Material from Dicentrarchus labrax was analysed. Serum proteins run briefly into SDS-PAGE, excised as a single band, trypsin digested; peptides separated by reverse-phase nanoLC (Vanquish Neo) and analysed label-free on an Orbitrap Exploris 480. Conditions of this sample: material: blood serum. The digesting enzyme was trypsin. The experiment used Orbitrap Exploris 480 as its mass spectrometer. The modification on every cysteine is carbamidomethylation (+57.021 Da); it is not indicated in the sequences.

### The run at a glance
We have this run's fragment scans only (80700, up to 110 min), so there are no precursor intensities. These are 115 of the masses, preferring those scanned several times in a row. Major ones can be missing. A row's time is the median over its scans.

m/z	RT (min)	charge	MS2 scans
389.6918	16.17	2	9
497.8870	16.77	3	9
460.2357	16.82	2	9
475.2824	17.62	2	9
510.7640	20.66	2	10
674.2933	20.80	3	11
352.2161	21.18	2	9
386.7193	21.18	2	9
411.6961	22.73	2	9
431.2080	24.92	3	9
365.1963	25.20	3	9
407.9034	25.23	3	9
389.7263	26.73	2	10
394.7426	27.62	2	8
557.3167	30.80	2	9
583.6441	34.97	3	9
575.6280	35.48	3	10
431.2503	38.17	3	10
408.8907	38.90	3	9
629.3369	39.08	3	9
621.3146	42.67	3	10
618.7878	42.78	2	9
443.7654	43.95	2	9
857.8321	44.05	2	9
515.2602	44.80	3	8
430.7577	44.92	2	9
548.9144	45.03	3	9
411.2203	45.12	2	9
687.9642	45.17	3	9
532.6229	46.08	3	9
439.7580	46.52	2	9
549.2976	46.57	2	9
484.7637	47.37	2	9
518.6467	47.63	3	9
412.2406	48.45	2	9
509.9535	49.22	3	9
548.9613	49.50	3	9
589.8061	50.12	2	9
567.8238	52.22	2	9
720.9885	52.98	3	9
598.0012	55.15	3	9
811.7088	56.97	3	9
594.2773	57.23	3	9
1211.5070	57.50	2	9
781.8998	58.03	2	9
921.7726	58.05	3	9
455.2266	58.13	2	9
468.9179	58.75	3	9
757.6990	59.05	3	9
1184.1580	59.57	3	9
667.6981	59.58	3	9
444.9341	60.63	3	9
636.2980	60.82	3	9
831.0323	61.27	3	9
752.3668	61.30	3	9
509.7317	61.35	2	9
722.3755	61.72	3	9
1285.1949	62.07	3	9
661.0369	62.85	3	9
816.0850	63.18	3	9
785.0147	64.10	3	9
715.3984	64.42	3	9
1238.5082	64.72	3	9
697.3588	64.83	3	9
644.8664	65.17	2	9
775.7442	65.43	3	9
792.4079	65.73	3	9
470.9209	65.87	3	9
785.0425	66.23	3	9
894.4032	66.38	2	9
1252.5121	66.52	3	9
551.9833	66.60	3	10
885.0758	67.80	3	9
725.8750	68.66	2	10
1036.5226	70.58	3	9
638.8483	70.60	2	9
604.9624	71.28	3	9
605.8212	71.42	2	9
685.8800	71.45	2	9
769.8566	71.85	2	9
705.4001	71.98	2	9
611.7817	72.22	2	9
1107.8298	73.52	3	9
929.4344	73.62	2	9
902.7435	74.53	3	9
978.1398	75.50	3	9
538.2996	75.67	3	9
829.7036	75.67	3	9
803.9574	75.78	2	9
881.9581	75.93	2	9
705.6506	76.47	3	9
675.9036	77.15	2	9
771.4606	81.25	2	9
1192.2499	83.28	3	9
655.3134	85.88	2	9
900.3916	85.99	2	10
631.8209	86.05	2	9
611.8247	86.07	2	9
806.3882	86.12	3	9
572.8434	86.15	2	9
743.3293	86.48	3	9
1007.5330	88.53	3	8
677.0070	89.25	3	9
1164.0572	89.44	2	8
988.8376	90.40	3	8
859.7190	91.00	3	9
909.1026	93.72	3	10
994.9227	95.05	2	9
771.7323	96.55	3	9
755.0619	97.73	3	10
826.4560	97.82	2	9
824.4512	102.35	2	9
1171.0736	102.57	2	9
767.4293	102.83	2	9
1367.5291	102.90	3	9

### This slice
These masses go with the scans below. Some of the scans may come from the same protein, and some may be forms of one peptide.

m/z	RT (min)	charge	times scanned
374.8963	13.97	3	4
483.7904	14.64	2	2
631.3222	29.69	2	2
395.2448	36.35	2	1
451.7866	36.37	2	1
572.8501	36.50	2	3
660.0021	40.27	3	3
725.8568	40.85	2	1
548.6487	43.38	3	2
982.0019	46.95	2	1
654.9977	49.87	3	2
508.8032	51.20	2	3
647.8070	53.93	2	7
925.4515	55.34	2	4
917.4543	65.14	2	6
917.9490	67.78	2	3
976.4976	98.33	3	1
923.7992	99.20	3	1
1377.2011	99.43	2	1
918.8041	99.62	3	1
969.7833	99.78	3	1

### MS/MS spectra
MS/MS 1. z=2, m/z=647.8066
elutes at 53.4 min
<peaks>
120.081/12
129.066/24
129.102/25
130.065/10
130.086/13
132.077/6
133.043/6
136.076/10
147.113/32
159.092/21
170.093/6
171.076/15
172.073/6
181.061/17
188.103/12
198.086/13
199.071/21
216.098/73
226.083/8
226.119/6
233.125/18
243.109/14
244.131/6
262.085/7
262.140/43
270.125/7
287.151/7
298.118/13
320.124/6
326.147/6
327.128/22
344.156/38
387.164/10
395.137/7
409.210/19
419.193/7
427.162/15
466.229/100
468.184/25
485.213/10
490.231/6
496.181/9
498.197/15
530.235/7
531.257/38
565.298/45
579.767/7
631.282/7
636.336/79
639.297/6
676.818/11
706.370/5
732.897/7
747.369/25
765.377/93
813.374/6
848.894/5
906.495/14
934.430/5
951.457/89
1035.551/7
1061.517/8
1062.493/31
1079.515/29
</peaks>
Peak annotations:
147.11 → y_1
262.14 → y_2
409.21 → y_3
466.23 → y_4
565.30 → y_5
636.34 → y_6
765.38 → y_7
951.46 → y_8
1079.52 → y_9
216.10 → b_2
344.16 → b_3
530.24 → b_4
129.10 → y_1-H2O
130.09 → y_1-NH3
244.13 → y_2-H2O
747.37 → y_7-H2O
934.43 → y_8-NH3
1062.49 → y_9-NH3
531.26 → y_9-H2O^2
198.09 → b_2-H2O
199.07 → b_2-NH3
326.15 → b_3-H2O
327.13 → b_3-NH3
188.10 → a_2
639.30 → precursor-NH3^2
243.11 → internal NQ
320.12 → internal GFD
387.16 → internal WEA
419.19 → internal VGFD
120.08 → imm. F
159.09 → imm. W
Peptide: TNQWEAVGFDK
Match confidence: 0.99
Protein: Complement C3 (LOC127354389, A0A8C4HN87)

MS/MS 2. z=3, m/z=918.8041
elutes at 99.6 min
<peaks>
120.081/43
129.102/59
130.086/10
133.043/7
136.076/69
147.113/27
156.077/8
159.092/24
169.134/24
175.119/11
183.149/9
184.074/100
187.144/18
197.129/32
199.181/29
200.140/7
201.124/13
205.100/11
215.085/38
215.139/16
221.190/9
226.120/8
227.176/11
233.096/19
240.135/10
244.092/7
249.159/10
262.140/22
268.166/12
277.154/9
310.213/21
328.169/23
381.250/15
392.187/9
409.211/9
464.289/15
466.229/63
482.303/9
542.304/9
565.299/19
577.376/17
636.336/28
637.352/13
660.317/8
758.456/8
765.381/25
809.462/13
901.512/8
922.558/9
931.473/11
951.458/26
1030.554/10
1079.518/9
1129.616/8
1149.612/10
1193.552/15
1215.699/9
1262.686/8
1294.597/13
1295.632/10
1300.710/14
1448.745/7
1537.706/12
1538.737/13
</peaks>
Peak annotations:
147.11 → y_1
262.14 → y_2
409.21 → y_3
466.23 → y_4
565.30 → y_5
636.34 → y_6
765.38 → y_7
951.46 → y_8
1079.52 → y_9
1193.55 → y_10
1294.60 → y_11
1537.71 → y_13
233.10 → b_2
542.30 → b_5
129.10 → y_1-H2O
130.09 → y_1-NH3
392.19 → y_3-NH3
215.09 → b_2-H2O
328.17 → b_3-H2O
809.46 → b_8-H2O
205.10 → a_2
169.13 → internal PV-CO
187.14 → internal TL-CO
197.13 → internal PV
215.14 → internal TL
244.09 → internal DQ
249.16 → internal IY-CO
277.15 → internal IY
310.21 → internal LPV
381.25 → internal PVIA
120.08 → imm. F
136.08 → imm. Y
159.09 → imm. W
Peptide: MTLPVIATIYLDQTNQWEAVGFDK via the M+1 peak
Match confidence: 0.99
Protein: Complement C3 (LOC127354389, A0A8C4HN87)

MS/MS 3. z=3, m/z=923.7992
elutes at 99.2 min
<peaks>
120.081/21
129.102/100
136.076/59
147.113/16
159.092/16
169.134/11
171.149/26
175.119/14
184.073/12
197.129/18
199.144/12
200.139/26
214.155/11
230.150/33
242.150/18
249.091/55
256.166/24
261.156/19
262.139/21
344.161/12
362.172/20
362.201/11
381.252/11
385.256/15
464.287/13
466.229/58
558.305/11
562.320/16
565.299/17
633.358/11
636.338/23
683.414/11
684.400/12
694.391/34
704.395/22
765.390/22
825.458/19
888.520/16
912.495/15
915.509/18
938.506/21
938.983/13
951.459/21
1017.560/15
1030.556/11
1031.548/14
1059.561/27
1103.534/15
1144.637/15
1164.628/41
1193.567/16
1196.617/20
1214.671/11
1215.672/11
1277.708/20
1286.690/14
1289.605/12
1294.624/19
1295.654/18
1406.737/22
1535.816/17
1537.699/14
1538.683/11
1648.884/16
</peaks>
Against scan 1, this peptide measures about 1474.78 Da heavier. The peaks in common include scan 1's y_1, y_2, y_4, y_5, y_6, y_7 and y_8.
Peak annotations:
147.11 → y_1
262.14 → y_2
466.23 → y_4
565.30 → y_5
636.34 → y_6
765.39 → y_7
951.46 → y_8
1193.57 → y_10
1294.62 → y_11
1537.70 → y_13
249.09 → b_2
362.17 → b_3
558.31 → b_5
129.10 → y_1-H2O
344.16 → b_3-H2O
825.46 → b_8-H2O
1214.67 → b_11-H2O
381.25 → internal PVIA
120.08 → imm. F
136.08 → imm. Y
159.09 → imm. W
1215.67 → b_11-H2O 13C
Peptide: M(ox)TLPVIATIYLDQTNQWEAVGFDK
Match confidence: 0.99
Protein: Complement C3 (LOC127354389, A0A8C4HN87)
Looks chimeric with: AKLQEIFEAIAASITKN (2+), giving b_2 200.14, y_2 261.16, y_3 362.20, y_5 562.32, y_6 633.36, b_6 683.41, y_7 704.40, y_9 888.52, y_10 1017.56, b_9 1030.56, y_11 1164.63, y_12 1277.71

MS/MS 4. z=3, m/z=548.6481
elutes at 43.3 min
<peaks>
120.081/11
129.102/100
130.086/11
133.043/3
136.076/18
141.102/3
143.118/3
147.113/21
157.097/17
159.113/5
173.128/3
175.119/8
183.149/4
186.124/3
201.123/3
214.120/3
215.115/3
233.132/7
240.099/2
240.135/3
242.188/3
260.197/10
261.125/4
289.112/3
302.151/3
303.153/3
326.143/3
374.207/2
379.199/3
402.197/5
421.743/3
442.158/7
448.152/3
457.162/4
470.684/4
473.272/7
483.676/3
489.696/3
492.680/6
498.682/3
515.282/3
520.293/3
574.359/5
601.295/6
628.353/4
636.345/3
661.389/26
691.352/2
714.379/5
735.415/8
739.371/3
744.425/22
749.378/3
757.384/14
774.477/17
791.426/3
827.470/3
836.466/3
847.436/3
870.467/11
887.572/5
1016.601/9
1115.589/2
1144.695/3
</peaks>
Peak annotations:
147.11 → y_1
260.20 → y_2
574.36 → y_5
661.39 → y_6
774.48 → y_7
887.57 → y_8
1016.60 → y_9
1144.70 → y_10
744.43 → y_14^2
157.10 → b_2
214.12 → b_3
628.35 → b_7
757.38 → b_8
379.20 → b_8^2
870.47 → b_9
636.35 → b_13^2
130.09 → y_1-NH3
242.19 → y_2-H2O
735.42 → y_14-H2O^2
739.37 → b_8-H2O
129.10 → a_2
186.12 → a_3
173.13 → internal IS-CO
201.12 → internal IS
289.11 → internal SSN
402.20 → internal ISSN
Peptide: GVGGTQKEIISSNILK
Match confidence: 0.99
Protein: Complement C3 (LOC127354389, A0A8C4HN87)

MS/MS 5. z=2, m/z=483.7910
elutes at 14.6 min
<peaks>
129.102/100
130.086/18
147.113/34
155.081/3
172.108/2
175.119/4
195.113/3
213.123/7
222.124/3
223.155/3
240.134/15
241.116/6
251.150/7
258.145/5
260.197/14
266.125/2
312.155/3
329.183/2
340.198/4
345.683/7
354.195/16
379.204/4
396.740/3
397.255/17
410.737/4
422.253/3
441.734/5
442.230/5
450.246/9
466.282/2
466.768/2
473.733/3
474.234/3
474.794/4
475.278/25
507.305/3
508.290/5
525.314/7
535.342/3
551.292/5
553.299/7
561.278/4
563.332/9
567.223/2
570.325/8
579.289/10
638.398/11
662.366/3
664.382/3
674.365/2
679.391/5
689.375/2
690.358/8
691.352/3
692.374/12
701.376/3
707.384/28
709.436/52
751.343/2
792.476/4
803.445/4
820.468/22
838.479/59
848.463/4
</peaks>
Peak annotations:
147.11 → y_1
260.20 → y_2
397.26 → y_3
525.31 → y_4
638.40 → y_5
709.44 → y_6
838.48 → y_7
258.15 → b_2
329.18 → b_3
570.33 → b_5
707.38 → b_6
354.20 → b_6^2
820.47 → b_7
410.74 → b_7^2
129.10 → y_1-H2O
130.09 → y_1-NH3
507.31 → y_4-H2O
508.29 → y_4-NH3
240.13 → b_2-H2O
241.12 → b_2-NH3
312.16 → b_3-NH3
213.12 → b_4-NH3^2
553.30 → b_5-NH3
689.38 → b_6-H2O
690.36 → b_6-NH3
345.68 → b_6-NH3^2
803.45 → b_7-NH3
679.39 → a_6
792.48 → a_7
475.28 → precursor-NH3^2
223.16 → internal HI-CO
251.15 → internal HI
266.13 → internal QH
442.23 → internal EALQ
450.25 → internal ALQH
Peptide: KEALQHIK
Match confidence: 0.99
Protein: Complement C3 (LOC127354389, A0A8C4HN87)

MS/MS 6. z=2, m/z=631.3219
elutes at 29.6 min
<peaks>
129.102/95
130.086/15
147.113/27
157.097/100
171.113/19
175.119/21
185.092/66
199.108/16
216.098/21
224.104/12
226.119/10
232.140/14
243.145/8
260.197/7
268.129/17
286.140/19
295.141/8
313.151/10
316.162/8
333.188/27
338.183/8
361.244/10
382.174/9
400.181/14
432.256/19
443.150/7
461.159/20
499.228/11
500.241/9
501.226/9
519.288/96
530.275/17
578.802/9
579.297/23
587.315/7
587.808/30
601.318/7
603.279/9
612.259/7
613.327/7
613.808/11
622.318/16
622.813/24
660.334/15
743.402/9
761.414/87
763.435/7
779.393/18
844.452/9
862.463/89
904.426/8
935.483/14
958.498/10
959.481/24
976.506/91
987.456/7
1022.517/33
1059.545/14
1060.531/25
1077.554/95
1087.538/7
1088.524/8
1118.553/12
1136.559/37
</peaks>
Peak annotations:
175.12 → y_1
232.14 → y_2
333.19 → y_3
432.26 → y_4
519.29 → y_5
761.41 → y_7
862.46 → y_8
976.51 → y_9
1077.55 → y_10
587.81 → y_11^2
185.09 → b_2
286.14 → b_3
400.18 → b_4
501.23 → b_5
316.16 → y_3-NH3
743.40 → y_7-H2O
844.45 → y_8-H2O
958.50 → y_9-H2O
959.48 → y_9-NH3
1059.55 → y_10-H2O
1060.53 → y_10-NH3
530.28 → y_10-H2O^2
578.80 → y_11-H2O^2
579.30 → y_11-NH3^2
268.13 → b_3-H2O
382.17 → b_4-H2O
612.26 → b_6-H2O
157.10 → a_2
622.32 → precursor-H2O^2
622.81 → precursor-NH3^2
171.11 → internal PT-CO
199.11 → internal PT
216.10 → internal TN
295.14 → internal PTN-H2O
313.15 → internal PTN
Peptide: SPTNTEISVTGR
Match confidence: 0.99
Protein: Complement C3 (LOC127354389, A0A8C4HN87)

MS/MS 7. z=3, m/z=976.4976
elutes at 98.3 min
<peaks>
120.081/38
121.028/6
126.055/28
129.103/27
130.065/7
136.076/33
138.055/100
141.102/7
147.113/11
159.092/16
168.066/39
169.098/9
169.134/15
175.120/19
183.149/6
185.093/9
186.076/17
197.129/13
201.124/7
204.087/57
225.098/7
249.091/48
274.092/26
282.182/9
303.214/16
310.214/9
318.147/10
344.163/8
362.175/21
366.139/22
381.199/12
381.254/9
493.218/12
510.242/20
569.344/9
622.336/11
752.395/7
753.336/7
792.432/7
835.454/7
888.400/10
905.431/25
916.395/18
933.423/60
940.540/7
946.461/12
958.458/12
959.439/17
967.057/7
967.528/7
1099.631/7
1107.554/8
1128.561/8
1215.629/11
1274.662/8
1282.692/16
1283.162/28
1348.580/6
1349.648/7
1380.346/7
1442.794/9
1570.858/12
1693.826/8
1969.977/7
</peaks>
Peak annotations:
175.12 → y_1
303.21 → y_2
622.34 → y_5
792.43 → y_7
1107.55 → y_9
1349.65 → y_11
1128.56 → y_19^2
1283.16 → y_22^2
249.09 → b_2
362.18 → b_3
1274.66 → y_22-NH3^2
185.09 → b_2-CH4SO
344.16 → b_3-H2O
310.21 → internal LPV
381.25 → internal PVIA
120.08 → imm. F
136.08 → imm. Y
159.09 → imm. W
Peptide: M(ox)TLPVIATIYLDQ(deam)TNQWEAVGFDKR via the M+1 peak
Match confidence: 0.45
Alternatives: M(ox)TLPVIATIYLDQTN(deam)QWEAVGFDKR via the M+1 peak, 0.25; M(ox)TLPVIATIYLDQTNQ(deam)WEAVGFDKR via the M+1 peak, 0.10; M(ox)TLPVIATIYLDQTNQWEAVGFDKR via the M+2 peak, 0.05
Deamidation and a 13C precursor both add about 1 Da.
Protein: Complement C3 (LOC127354389, A0A8C4HN87)

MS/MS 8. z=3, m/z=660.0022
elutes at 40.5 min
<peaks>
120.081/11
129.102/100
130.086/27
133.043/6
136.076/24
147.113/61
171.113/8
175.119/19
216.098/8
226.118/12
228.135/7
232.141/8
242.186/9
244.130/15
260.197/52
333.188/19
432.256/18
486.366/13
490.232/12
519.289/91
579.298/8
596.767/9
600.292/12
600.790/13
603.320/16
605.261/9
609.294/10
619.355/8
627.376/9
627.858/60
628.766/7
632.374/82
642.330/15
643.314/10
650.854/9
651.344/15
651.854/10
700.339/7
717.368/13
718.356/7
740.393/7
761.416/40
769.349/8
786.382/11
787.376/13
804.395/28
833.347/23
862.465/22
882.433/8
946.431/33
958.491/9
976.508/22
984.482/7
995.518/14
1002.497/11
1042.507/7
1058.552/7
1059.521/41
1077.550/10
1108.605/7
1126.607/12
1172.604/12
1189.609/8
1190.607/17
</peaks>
Against scan 6, this peptide measures about 716.36 Da heavier. Shared peaks include scan 6's y_2, y_3, y_4, y_5, y_7, y_8, y_9 and y_10. Shifted by that mass: scan 6's b_3 to 1002.50 (b_9 here).
Peak annotations:
175.12 → y_1
232.14 → y_2
333.19 → y_3
432.26 → y_4
519.29 → y_5
632.37 → y_6
761.42 → y_7
862.47 → y_8
976.51 → y_9
1077.55 → y_10
244.13 → b_2
490.23 → b_4
603.32 → b_5
717.37 → b_6
804.40 → b_7
1002.50 → b_9
609.29 → b_11^2
958.49 → y_9-H2O
579.30 → y_11-NH3^2
226.12 → b_2-H2O
700.34 → b_6-NH3
740.39 → b_7-CH4SO
786.38 → b_7-H2O
984.48 → b_9-H2O
600.29 → b_11-H2O^2
216.10 → internal TN
228.14 → internal LN
600.79 → b_11-H2O^2 13C
Peptide: KDM(ox)VLNSPTNTEISVTGR
Match confidence: 0.99
Protein: Complement C3 (LOC127354389, A0A8C4HN87)
Looks chimeric with: KDQQM(ox)ADLILK (2+), giving y_1 147.11, y_2 260.20, y_4 486.37, b_7 833.35, b_8 946.43, b_9 1059.52, b_10 1172.60, y_10 1190.61

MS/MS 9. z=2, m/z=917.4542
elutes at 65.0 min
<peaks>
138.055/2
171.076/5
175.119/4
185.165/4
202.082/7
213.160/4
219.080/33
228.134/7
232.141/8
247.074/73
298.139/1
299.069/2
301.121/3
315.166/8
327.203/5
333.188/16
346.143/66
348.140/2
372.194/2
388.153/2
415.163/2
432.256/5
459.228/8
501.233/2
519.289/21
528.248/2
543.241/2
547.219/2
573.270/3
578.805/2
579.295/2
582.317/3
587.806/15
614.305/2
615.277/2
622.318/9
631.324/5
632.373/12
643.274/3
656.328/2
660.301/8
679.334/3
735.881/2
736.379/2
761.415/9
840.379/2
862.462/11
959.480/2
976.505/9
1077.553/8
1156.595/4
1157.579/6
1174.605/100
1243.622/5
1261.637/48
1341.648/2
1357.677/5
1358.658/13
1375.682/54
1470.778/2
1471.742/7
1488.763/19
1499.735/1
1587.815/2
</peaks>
Compared with scan 6, this peptide measures about 572.26 Da heavier. The peaks in common include that scan's y_3, y_4, y_5, y_7, y_8, y_9, y_10 and y_11^2.
Peak annotations:
175.12 → y_1
232.14 → y_2
333.19 → y_3
432.26 → y_4
519.29 → y_5
632.37 → y_6
761.42 → y_7
862.46 → y_8
976.51 → y_9
1077.55 → y_10
1174.61 → y_11
587.81 → y_11^2
1261.64 → y_12
631.32 → y_12^2
1375.68 → y_13
1488.76 → y_14
247.07 → b_2
346.14 → b_3
459.23 → b_4
573.27 → b_5
660.30 → b_6
959.48 → y_9-NH3
1156.60 → y_11-H2O
1157.58 → y_11-NH3
578.81 → y_11-H2O^2
579.30 → y_11-NH3^2
1243.62 → y_12-H2O
622.32 → y_12-H2O^2
1357.68 → y_13-H2O
1358.66 → y_13-NH3
679.33 → y_13-H2O^2
1471.74 → y_14-NH3
735.88 → y_14-H2O^2
736.38 → y_14-NH3^2
643.27 → b_6-NH3
219.08 → a_2
185.17 → internal VL-CO
202.08 → internal NS
213.16 → internal VL
228.13 → internal LN
315.17 → internal LNS
327.20 → internal VLN
543.24 → internal PTNTE
656.33 → internal PTNTEI
Peptide: DMVLNSPTNTEISVTGR
Match confidence: 0.99
Protein: Complement C3 (LOC127354389, A0A8C4HN87)

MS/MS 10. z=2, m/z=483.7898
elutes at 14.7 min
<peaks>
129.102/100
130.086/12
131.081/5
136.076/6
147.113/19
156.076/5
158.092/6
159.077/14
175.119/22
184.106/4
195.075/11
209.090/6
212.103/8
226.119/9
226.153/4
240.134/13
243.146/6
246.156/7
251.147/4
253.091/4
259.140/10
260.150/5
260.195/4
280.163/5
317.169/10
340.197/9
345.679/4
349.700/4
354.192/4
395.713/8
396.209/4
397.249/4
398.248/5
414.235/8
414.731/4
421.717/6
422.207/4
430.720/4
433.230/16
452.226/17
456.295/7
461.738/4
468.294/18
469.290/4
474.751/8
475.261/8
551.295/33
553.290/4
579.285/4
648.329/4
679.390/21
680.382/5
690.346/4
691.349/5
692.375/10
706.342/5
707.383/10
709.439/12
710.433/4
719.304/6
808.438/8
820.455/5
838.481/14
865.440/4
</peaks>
The same precursor as scan 5 and at about the same time. Recurring here: that scan's b_6, b_6^2, b_7, y_1, y_2, y_3, y_6 and y_7.
Peak annotations:
147.11 → y_1
260.20 → y_2
397.25 → y_3
709.44 → y_6
838.48 → y_7
707.38 → b_6
354.19 → b_6^2
820.46 → b_7
129.10 → y_1-H2O
130.09 → y_1-NH3
240.13 → b_2-H2O
553.29 → b_5-NH3
690.35 → b_6-NH3
345.68 → b_6-NH3^2
679.39 → a_6
Peptide: KEALQHIK
Match confidence: 0.99
Protein: Complement C3 (LOC127354389, A0A8C4HN87)

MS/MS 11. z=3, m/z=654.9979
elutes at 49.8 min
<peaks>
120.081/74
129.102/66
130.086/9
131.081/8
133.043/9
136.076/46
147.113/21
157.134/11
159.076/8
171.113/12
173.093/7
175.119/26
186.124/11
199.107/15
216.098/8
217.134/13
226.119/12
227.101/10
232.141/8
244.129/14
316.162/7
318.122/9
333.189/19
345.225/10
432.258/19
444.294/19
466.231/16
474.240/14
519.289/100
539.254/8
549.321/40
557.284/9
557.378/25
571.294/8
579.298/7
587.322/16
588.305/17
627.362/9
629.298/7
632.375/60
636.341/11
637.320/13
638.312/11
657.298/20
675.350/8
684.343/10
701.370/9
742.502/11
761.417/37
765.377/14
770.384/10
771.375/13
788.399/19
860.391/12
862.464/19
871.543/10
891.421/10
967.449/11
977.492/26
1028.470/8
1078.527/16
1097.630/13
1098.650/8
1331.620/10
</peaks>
Against scan 8, this peptide measures about 15.01 Da lighter. Recurring here: that scan's y_1, y_2, y_3, y_4, y_5, y_6, y_7 and y_8.
Peak annotations:
175.12 → y_1
232.14 → y_2
333.19 → y_3
432.26 → y_4
519.29 → y_5
632.38 → y_6
761.42 → y_7
862.46 → y_8
977.49 → y_9
588.31 → y_11^2
244.13 → b_2
474.24 → b_4
587.32 → b_5
701.37 → b_6
788.40 → b_7
1331.62 → b_12
316.16 → y_3-NH3
579.30 → y_11-H2O^2
226.12 → b_2-H2O
227.10 → b_2-NH3
684.34 → b_6-NH3
770.38 → b_7-H2O
771.38 → b_7-NH3
131.08 → internal TG-CO
159.08 → internal TG
171.11 → internal PT-CO
199.11 → internal PT
Peptide: KDMVLNSPTN(deam)TEISVTGR
Match confidence: 0.99
Protein: Complement C3 (LOC127354389, A0A8C4HN87)

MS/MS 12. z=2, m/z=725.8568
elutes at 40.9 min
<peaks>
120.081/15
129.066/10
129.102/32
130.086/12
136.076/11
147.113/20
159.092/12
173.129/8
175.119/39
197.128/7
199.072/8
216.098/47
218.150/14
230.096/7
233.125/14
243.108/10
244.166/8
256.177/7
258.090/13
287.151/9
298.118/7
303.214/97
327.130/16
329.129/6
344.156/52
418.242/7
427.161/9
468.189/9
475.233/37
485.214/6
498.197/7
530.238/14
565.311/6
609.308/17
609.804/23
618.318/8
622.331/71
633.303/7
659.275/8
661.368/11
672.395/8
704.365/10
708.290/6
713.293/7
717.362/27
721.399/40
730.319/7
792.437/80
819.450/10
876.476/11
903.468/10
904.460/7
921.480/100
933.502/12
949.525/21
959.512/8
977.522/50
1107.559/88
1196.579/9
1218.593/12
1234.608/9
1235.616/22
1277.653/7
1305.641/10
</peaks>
Against scan 1, the neutral mass is about 156.10 Da heavier. Recurring here: scan 1's b_2, b_3 and b_4. Moved by the same mass: scan 1's y_1 to 303.21 (y_2 here), y_2 to 418.24 (y_3 here), y_3 to 565.31 (y_4 here), y_4 to 622.33 (y_5 here), y_5 to 721.40 (y_6 here).
Peak annotations:
175.12 → y_1
303.21 → y_2
418.24 → y_3
565.31 → y_4
622.33 → y_5
721.40 → y_6
792.44 → y_7
921.48 → y_8
1107.56 → y_9
1235.62 → y_10
618.32 → y_10^2
216.10 → b_2
344.16 → b_3
530.24 → b_4
659.28 → b_5
730.32 → b_6
903.47 → y_8-H2O
904.46 → y_8-NH3
1218.59 → y_10-NH3
609.31 → y_10-H2O^2
609.80 → y_10-NH3^2
199.07 → b_2-NH3
327.13 → b_3-NH3
713.29 → b_6-NH3
243.11 → internal NQ
120.08 → imm. F
159.09 → imm. W
Peptide: TNQWEAVGFDKR
Match confidence: 0.99
Protein: Complement C3 (LOC127354389, A0A8C4HN87)

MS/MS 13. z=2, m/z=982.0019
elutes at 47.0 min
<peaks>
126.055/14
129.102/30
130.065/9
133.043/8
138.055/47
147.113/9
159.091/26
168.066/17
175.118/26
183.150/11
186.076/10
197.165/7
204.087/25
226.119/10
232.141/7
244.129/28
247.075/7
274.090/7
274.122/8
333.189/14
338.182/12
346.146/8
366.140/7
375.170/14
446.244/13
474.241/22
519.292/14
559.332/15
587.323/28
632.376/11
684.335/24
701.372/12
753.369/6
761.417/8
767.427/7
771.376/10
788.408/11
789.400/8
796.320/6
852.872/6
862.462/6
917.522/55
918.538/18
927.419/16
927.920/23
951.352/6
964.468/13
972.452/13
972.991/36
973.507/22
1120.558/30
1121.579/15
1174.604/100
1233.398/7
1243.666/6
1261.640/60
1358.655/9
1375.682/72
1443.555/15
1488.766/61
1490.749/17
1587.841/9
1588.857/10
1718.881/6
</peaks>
Peak annotations:
175.12 → y_1
232.14 → y_2
333.19 → y_3
519.29 → y_5
632.38 → y_6
761.42 → y_7
862.46 → y_8
1174.60 → y_11
1261.64 → y_12
1375.68 → y_13
1488.77 → y_14
1587.84 → y_15
1718.88 → y_16
244.13 → b_2
375.17 → b_3
474.24 → b_4
587.32 → b_5
701.37 → b_6
788.41 → b_7
1358.66 → y_13-NH3
226.12 → b_2-H2O
684.34 → b_6-NH3
771.38 → b_7-NH3
446.24 → a_4
559.33 → a_5
972.99 → precursor-NH3^2
247.08 → internal DM
346.15 → internal DMV
1588.86 → y_15 13C
Peptide: KDMVLNSPTNTEISVTGR via the M+1 peak
Match confidence: 0.99
Protein: Complement C3 (LOC127354389, A0A8C4HN87)

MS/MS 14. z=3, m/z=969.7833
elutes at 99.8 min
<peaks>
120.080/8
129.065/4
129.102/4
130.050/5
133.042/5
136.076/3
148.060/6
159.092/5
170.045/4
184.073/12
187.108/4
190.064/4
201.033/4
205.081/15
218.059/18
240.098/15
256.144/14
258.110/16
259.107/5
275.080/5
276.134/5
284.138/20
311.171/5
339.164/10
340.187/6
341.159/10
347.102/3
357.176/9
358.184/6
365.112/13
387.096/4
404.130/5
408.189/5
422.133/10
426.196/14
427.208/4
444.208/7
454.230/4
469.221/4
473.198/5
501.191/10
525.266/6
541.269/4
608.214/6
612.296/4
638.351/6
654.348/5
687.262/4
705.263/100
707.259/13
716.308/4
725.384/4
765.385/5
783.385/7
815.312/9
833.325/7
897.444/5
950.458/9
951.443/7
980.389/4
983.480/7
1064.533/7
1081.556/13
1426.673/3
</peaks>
Peak annotations:
148.06 → y_1
205.08 → y_2
365.11 → y_3
422.13 → y_4
608.21 → y_5
705.26 → y_6
833.33 → y_7
980.39 → y_8
258.11 → b_2
357.18 → b_3
444.21 → b_4
541.27 → b_5
654.35 → b_6
783.39 → b_7
1081.56 → b_10
1426.67 → b_14
130.05 → y_1-H2O
347.10 → y_3-H2O
687.26 → y_6-H2O
815.31 → y_7-H2O
240.10 → b_2-H2O
339.16 → b_3-H2O
426.20 → b_4-H2O
765.39 → b_7-H2O
950.46 → b_9-H2O
951.44 → b_9-NH3
1064.53 → b_10-NH3
187.11 → internal VS
190.06 → internal GC-CO
218.06 → internal GC
256.14 → internal PW-CO
275.08 → internal GCG
276.13 → internal FQ
284.14 → internal PW
340.19 → internal PLE
341.16 → internal PWG
454.23 → internal PLEN
469.22 → internal QPWG
501.19 → internal PWGC
525.27 → internal PLENA
638.35 → internal PLENAI
120.08 → imm. F
133.04 → imm. C(cam)
159.09 → imm. W
Peptide: EQVSPLENAISGNSMGSLIFQPWGCGE
Match confidence: 0.99
Protein: Complement C3 (LOC127354389, A0A8C4HN87)

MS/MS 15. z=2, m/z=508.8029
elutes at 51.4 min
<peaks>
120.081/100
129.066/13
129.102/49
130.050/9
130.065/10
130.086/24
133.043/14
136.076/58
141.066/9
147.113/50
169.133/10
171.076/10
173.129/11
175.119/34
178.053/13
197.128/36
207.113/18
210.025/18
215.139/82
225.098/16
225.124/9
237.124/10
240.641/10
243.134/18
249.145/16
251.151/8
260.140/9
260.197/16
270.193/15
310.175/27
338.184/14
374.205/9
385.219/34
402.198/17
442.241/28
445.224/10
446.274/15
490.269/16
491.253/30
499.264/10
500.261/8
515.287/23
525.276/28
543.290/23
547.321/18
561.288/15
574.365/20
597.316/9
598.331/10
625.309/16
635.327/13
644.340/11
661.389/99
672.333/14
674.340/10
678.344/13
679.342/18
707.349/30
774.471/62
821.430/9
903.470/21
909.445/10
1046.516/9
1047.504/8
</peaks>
Compared with scan 4, the neutral mass is about 627.33 Da lighter. The peaks in common include scan 4's y_1, y_2, y_6 and y_7. Shifted by that mass: scan 4's b_9 to 243.13 (b_2 here).
Peak annotations:
147.11 → y_1
260.20 → y_2
661.39 → y_6
774.47 → y_7
243.13 → b_2
129.10 → y_1-H2O
130.09 → y_1-NH3
225.12 → b_2-H2O
215.14 → a_2
402.20 → internal ISSN
Peptide: EIISSNILK
Match confidence: 0.99
Protein: Complement C3 (LOC127354389, A0A8C4HN87)

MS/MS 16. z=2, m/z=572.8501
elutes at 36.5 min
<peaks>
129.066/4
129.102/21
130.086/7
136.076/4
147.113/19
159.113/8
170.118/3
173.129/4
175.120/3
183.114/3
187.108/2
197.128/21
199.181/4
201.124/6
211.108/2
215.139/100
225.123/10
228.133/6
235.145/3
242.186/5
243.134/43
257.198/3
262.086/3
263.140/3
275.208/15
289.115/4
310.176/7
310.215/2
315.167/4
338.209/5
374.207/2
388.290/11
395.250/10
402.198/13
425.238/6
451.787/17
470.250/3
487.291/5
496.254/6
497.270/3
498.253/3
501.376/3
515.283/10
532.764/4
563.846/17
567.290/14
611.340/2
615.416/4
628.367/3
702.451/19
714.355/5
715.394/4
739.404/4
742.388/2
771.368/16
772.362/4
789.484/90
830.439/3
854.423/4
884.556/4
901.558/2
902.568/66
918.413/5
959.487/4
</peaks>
Relative to scan 15, the neutral mass is about 128.09 Da heavier. Recurring here: that scan's b_2 and y_1. Shifted by that mass: that scan's y_2 to 388.29 (y_3 here), y_6 to 789.48 (y_7 here), y_7 to 902.57 (y_8 here).
Peak annotations:
147.11 → y_1
275.21 → y_2
388.29 → y_3
501.38 → y_4
615.42 → y_5
702.45 → y_6
789.48 → y_7
902.57 → y_8
451.79 → y_8^2
243.13 → b_2
129.10 → y_1-H2O
130.09 → y_1-NH3
257.20 → y_2-H2O
884.56 → y_8-H2O
225.12 → b_2-H2O
338.21 → b_3-H2O
425.24 → b_4-H2O
739.40 → b_7-H2O
215.14 → a_2
563.85 → precursor-H2O^2
173.13 → internal IS-CO
183.11 → internal IS-H2O
201.12 → internal IS
242.19 → internal LK
289.12 → internal SSN
315.17 → internal SNI
402.20 → internal ISSN
Peptide: EIISSNILKK
Match confidence: 0.99
Protein: Complement C3 (LOC127354389, A0A8C4HN87)
Looks chimeric with: LNM(ox)GFATYGR (2+), giving y_1 175.12, b_2 228.13, y_4 496.25, y_5 567.29, y_6 714.36, y_8 918.41

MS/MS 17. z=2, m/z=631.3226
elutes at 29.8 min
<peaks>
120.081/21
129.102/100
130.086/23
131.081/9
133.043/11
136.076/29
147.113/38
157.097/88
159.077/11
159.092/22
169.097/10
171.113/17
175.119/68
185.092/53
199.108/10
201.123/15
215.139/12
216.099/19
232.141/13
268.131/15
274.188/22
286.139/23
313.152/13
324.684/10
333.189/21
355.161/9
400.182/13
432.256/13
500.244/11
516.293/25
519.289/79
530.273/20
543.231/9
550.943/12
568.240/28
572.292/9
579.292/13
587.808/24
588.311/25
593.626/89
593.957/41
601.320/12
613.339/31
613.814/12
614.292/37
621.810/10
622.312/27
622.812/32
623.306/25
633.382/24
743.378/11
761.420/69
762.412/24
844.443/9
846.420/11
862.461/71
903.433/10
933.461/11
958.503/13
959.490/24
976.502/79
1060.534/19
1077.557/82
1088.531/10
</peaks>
The same precursor as scan 6 and at about the same time. Shared peaks include scan 6's y_3, y_4, y_5, y_7, y_8, y_9, y_10 and y_11^2.
Peak annotations:
175.12 → y_1
232.14 → y_2
333.19 → y_3
432.26 → y_4
519.29 → y_5
761.42 → y_7
862.46 → y_8
976.50 → y_9
1077.56 → y_10
587.81 → y_11^2
185.09 → b_2
286.14 → b_3
400.18 → b_4
844.44 → y_8-H2O
958.50 → y_9-H2O
959.49 → y_9-NH3
1060.53 → y_10-NH3
530.27 → y_10-H2O^2
579.29 → y_11-NH3^2
268.13 → b_3-H2O
157.10 → a_2
622.31 → precursor-H2O^2
622.81 → precursor-NH3^2
131.08 → internal TG-CO
159.08 → internal TG
171.11 → internal PT-CO
199.11 → internal PT
201.12 → internal IS
216.10 → internal TN
313.15 → internal PTN
588.31 → y_11^2 13C
Peptide: SPTNTEISVTGR
Match confidence: 0.99
Protein: Complement C3 (LOC127354389, A0A8C4HN87)

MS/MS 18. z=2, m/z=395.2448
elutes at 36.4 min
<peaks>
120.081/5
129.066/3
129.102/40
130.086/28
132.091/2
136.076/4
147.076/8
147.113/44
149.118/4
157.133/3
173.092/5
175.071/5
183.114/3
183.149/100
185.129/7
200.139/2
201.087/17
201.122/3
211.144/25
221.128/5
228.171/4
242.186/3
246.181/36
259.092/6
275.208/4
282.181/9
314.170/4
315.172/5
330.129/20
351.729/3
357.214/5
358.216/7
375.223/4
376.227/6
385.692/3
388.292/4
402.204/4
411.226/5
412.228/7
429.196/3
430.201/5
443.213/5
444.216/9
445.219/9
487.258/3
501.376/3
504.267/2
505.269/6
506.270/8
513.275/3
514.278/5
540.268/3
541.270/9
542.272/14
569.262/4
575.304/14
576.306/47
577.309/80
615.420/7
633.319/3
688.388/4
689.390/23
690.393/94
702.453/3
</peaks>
Relative to scan 16, this peptide measures about 355.21 Da lighter. The peaks in common include that scan's y_1, y_2, y_3, y_4, y_5 and y_6.
Peak annotations:
147.11 → y_1
275.21 → y_2
388.29 → y_3
501.38 → y_4
615.42 → y_5
702.45 → y_6
351.73 → y_6^2
175.07 → b_2
129.10 → y_1-H2O
130.09 → y_1-NH3
147.08 → a_2
Peptide: SSNILKK
Match confidence: 0.90
Protein: Complement C3 (LOC127354389, A0A8C4HN87)

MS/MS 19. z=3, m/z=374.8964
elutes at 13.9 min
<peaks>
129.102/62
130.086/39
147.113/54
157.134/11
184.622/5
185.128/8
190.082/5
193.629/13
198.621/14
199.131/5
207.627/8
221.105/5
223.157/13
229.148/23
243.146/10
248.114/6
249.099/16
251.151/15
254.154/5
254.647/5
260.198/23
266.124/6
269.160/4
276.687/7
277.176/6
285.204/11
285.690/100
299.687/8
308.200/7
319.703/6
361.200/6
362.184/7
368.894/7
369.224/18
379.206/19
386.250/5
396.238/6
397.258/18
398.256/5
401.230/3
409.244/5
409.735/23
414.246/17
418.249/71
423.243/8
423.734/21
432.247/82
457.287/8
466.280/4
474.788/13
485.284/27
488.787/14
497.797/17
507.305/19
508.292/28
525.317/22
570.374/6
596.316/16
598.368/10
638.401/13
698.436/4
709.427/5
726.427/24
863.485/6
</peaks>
Relative to scan 5, this peptide measures about 156.10 Da heavier. Shared peaks include scan 5's y_1, y_2, y_3, y_4 and y_5. Shifted by that mass, divided by the ion's charge: that scan's b_2 to 414.25 (b_3 here), b_3 to 485.28 (b_4 here), b_5 to 726.43 (b_6 here), b_6 to 863.49 (b_7 here), b_6^2 to 432.25 (b_7^2 here).
Peak annotations:
147.11 → y_1
260.20 → y_2
397.26 → y_3
199.13 → y_3^2
525.32 → y_4
638.40 → y_5
319.70 → y_5^2
285.20 → b_2
414.25 → b_3
207.63 → b_3^2
485.28 → b_4
243.15 → b_4^2
598.37 → b_5
299.69 → b_5^2
726.43 → b_6
863.49 → b_7
432.25 → b_7^2
488.79 → b_8^2
129.10 → y_1-H2O
130.09 → y_1-NH3
507.31 → y_4-H2O
508.29 → y_4-NH3
254.65 → y_4-NH3^2
474.79 → y_8-H2O^2
396.24 → b_3-H2O
198.62 → b_3-H2O^2
423.24 → b_7-H2O^2
423.73 → b_7-NH3^2
386.25 → a_3
457.29 → a_4
570.37 → a_5
698.44 → a_6
368.89 → precursor-H2O^3
369.22 → precursor-NH3^3
157.13 → internal AL-CO
185.13 → internal AL
223.16 → internal HI-CO
251.15 → internal HI
266.12 → internal QH
Peptide: RKEALQHIK
Match confidence: 0.99
Protein: Complement C3 (LOC127354389, A0A8C4HN87)

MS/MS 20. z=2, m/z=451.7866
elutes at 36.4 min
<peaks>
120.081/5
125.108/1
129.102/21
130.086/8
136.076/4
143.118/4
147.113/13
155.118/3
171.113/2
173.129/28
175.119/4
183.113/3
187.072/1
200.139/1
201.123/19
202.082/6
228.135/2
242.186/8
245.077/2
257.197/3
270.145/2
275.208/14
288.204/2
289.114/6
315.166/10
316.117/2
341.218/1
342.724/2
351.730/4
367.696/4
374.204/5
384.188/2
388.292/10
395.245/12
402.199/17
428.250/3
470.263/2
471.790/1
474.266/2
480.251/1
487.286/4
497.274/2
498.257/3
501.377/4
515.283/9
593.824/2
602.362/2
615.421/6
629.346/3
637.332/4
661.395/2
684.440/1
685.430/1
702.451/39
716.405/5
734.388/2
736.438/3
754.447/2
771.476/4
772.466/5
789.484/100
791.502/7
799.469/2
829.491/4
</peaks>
Against scan 18, the neutral mass is about 113.08 Da heavier. Shared peaks include scan 18's y_1, y_2, y_3, y_4, y_5, y_6 and y_6^2.
Peak annotations:
147.11 → y_1
275.21 → y_2
388.29 → y_3
501.38 → y_4
615.42 → y_5
702.45 → y_6
351.73 → y_6^2
789.48 → y_7
395.25 → y_7^2
201.12 → b_2
402.20 → b_4
515.28 → b_5
129.10 → y_1-H2O
130.09 → y_1-NH3
257.20 → y_2-H2O
684.44 → y_6-H2O
685.43 → y_6-NH3
342.72 → y_6-H2O^2
771.48 → y_7-H2O
183.11 → b_2-H2O
270.15 → b_3-H2O
384.19 → b_4-H2O
497.27 → b_5-H2O
498.26 → b_5-NH3
173.13 → a_2
374.20 → a_4
487.29 → a_5
200.14 → internal NI-CO
202.08 → internal SN
228.14 → internal NI
242.19 → internal LK
289.11 → internal SSN
315.17 → internal SNI
341.22 → internal NIL
428.25 → internal SNIL
Peptide: ISSNILKK
Match confidence: 0.99
Protein: Complement C3 (LOC127354389, A0A8C4HN87)

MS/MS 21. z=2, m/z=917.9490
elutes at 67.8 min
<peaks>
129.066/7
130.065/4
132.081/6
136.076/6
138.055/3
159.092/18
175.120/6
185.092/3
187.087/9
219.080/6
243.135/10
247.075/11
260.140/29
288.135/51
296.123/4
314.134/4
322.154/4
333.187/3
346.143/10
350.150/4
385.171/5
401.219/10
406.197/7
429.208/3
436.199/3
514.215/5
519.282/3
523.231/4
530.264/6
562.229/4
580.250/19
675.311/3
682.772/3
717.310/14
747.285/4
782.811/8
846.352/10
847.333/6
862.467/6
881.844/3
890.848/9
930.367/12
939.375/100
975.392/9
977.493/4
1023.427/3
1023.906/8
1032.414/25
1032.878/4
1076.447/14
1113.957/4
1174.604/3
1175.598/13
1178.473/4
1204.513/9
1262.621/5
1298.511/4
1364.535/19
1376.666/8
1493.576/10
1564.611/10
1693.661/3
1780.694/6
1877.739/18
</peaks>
Against scan 9, this peptide measures about 0.99 Da heavier. Recurring here: that scan's b_2, b_3, y_1, y_3, y_5 and y_8. Shifted by that mass: scan 9's y_9 to 977.49, y_11 to 1175.60, y_12 to 1262.62, y_13 to 1376.67.
Peak annotations:
175.12 → y_1
333.19 → y_3
519.28 → y_5
862.47 → y_8
977.49 → y_9
1175.60 → y_11
1262.62 → y_12
1376.67 → y_13
247.08 → b_2
346.14 → b_3
219.08 → a_2
Peptide: DMVLNSPTN(deam)TEISVTGR
Match confidence: 0.90
Protein: Complement C3 (LOC127354389, A0A8C4HN87)

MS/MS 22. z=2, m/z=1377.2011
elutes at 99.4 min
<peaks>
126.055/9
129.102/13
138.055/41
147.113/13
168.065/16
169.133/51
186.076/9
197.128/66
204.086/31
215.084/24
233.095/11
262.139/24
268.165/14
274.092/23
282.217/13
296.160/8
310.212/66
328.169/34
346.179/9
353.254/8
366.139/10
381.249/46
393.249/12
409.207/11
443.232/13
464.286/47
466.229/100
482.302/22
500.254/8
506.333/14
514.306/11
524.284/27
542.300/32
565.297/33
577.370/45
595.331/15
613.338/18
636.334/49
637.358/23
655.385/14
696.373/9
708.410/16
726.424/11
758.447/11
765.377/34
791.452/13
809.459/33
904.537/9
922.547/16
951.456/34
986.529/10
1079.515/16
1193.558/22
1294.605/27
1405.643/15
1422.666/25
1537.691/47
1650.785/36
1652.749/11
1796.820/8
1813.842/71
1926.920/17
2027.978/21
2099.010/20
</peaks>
Relative to scan 3, the neutral mass is about 15.99 Da lighter. Recurring here: scan 3's y_4, y_5, y_6, y_7, y_8, y_10, y_11 and y_13. Shifted by that mass: scan 3's b_2 to 233.10, b_3 to 346.18.
Peak annotations:
147.11 → y_1
262.14 → y_2
409.21 → y_3
466.23 → y_4
565.30 → y_5
636.33 → y_6
765.38 → y_7
951.46 → y_8
1079.52 → y_9
1193.56 → y_10
1294.61 → y_11
1422.67 → y_12
1537.69 → y_13
1650.79 → y_14
1813.84 → y_15
1926.92 → y_16
2027.98 → y_17
2099.01 → y_18
233.10 → b_2
346.18 → b_3
443.23 → b_4
542.30 → b_5
655.39 → b_6
726.42 → b_7
129.10 → y_1-H2O
1405.64 → y_12-NH3
1796.82 → y_15-NH3
215.08 → b_2-H2O
328.17 → b_3-H2O
524.28 → b_5-H2O
708.41 → b_7-H2O
809.46 → b_8-H2O
922.55 → b_9-H2O
514.31 → a_5
169.13 → internal PV-CO
197.13 → internal PV
310.21 → internal LPV
381.25 → internal PVIA
Peptide: MTLPVIATIYLDQTNQWEAVGFDK
Match confidence: 0.99
Protein: Complement C3 (LOC127354389, A0A8C4HN87)

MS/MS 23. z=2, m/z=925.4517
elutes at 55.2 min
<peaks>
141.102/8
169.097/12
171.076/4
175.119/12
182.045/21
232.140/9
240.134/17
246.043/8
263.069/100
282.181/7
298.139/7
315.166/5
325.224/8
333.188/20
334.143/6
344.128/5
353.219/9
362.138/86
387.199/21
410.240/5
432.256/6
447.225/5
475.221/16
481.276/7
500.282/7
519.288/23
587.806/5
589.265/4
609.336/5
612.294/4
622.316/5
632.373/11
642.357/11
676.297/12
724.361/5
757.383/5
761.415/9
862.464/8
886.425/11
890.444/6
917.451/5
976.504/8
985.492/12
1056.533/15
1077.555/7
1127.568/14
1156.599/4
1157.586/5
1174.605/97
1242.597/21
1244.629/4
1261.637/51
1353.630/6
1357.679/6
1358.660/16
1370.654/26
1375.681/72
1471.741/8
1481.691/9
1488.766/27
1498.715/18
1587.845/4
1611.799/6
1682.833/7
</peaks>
Compared with scan 9, the neutral mass is about 15.99 Da heavier. Shared peaks include that scan's y_8, y_9, y_10, y_11, y_11^2, y_12, y_13 and y_14. Shifted by that mass: scan 9's b_2 to 263.07, b_3 to 362.14, b_4 to 475.22, b_5 to 589.27, b_6 to 676.30.
Peak annotations:
175.12 → y_1
232.14 → y_2
333.19 → y_3
432.26 → y_4
519.29 → y_5
632.37 → y_6
761.42 → y_7
862.46 → y_8
976.50 → y_9
1077.56 → y_10
1174.61 → y_11
587.81 → y_11^2
1261.64 → y_12
1375.68 → y_13
1488.77 → y_14
1587.85 → y_15
263.07 → b_2
362.14 → b_3
475.22 → b_4
589.27 → b_5
676.30 → b_6
1156.60 → y_11-H2O
1157.59 → y_11-NH3
622.32 → y_12-H2O^2
1357.68 → y_13-H2O
1358.66 → y_13-NH3
1471.74 → y_14-NH3
298.14 → b_3-CH4SO
344.13 → b_3-H2O
612.29 → b_6-CH4SO
334.14 → a_3
447.23 → a_4
315.17 → internal LNS
Peptide: DM(ox)VLNSPTNTEISVTGR
Match confidence: 0.99
Protein: Complement C3 (LOC127354389, A0A8C4HN87)

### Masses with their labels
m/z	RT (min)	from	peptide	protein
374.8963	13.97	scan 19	RKEALQHIK	Complement C3 (A0A8C4HN87)
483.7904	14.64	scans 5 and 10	KEALQHIK	Complement C3 (A0A8C4HN87)
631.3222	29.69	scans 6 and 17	SPTNTEISVTGR	Complement C3 (A0A8C4HN87)
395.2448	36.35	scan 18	SSNILKK	Complement C3 (A0A8C4HN87)
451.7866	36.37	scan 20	ISSNILKK	Complement C3 (A0A8C4HN87)
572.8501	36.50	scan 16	EIISSNILKK	Complement C3 (A0A8C4HN87)
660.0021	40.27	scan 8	KDM(ox)VLNSPTNTEISVTGR	Complement C3 (A0A8C4HN87)
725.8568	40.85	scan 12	TNQWEAVGFDKR	Complement C3 (A0A8C4HN87)
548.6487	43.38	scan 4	GVGGTQKEIISSNILK	Complement C3 (A0A8C4HN87)
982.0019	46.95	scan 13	KDMVLNSPTNTEISVTGR via the M+1 peak	Complement C3 (A0A8C4HN87)
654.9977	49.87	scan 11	KDMVLNSPTN(deam)TEISVTGR	Complement C3 (A0A8C4HN87)
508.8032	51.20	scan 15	EIISSNILK	Complement C3 (A0A8C4HN87)
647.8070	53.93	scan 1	TNQWEAVGFDK	Complement C3 (A0A8C4HN87)
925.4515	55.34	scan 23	DM(ox)VLNSPTNTEISVTGR	Complement C3 (A0A8C4HN87)
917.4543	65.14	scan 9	DMVLNSPTNTEISVTGR	Complement C3 (A0A8C4HN87)
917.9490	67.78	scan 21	DMVLNSPTN(deam)TEISVTGR	Complement C3 (A0A8C4HN87)
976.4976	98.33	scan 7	M(ox)TLPVIATIYLDQ(deam)TNQWEAVGFDKR via the M+1 peak (uncertain)	Complement C3 (A0A8C4HN87)
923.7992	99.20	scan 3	M(ox)TLPVIATIYLDQTNQWEAVGFDK	Complement C3 (A0A8C4HN87)
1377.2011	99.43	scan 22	MTLPVIATIYLDQTNQWEAVGFDK	Complement C3 (A0A8C4HN87)
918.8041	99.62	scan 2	MTLPVIATIYLDQTNQWEAVGFDK via the M+1 peak	Complement C3 (A0A8C4HN87)
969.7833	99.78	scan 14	EQVSPLENAISGNSMGSLIFQPWGCGE	Complement C3 (A0A8C4HN87)

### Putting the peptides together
- Scans 1, 2, 3, 4, 5, 6, 7, 8, 9, 10, 11, 12, 13, 14, 15, 16, 17, 18, 19, 20, 21, 22 and 23: 15 peptides of Complement C3 (LOC127354389, A0A8C4HN87). These scans cover residues 936-996 and 1002-1034 of its 1641 residues.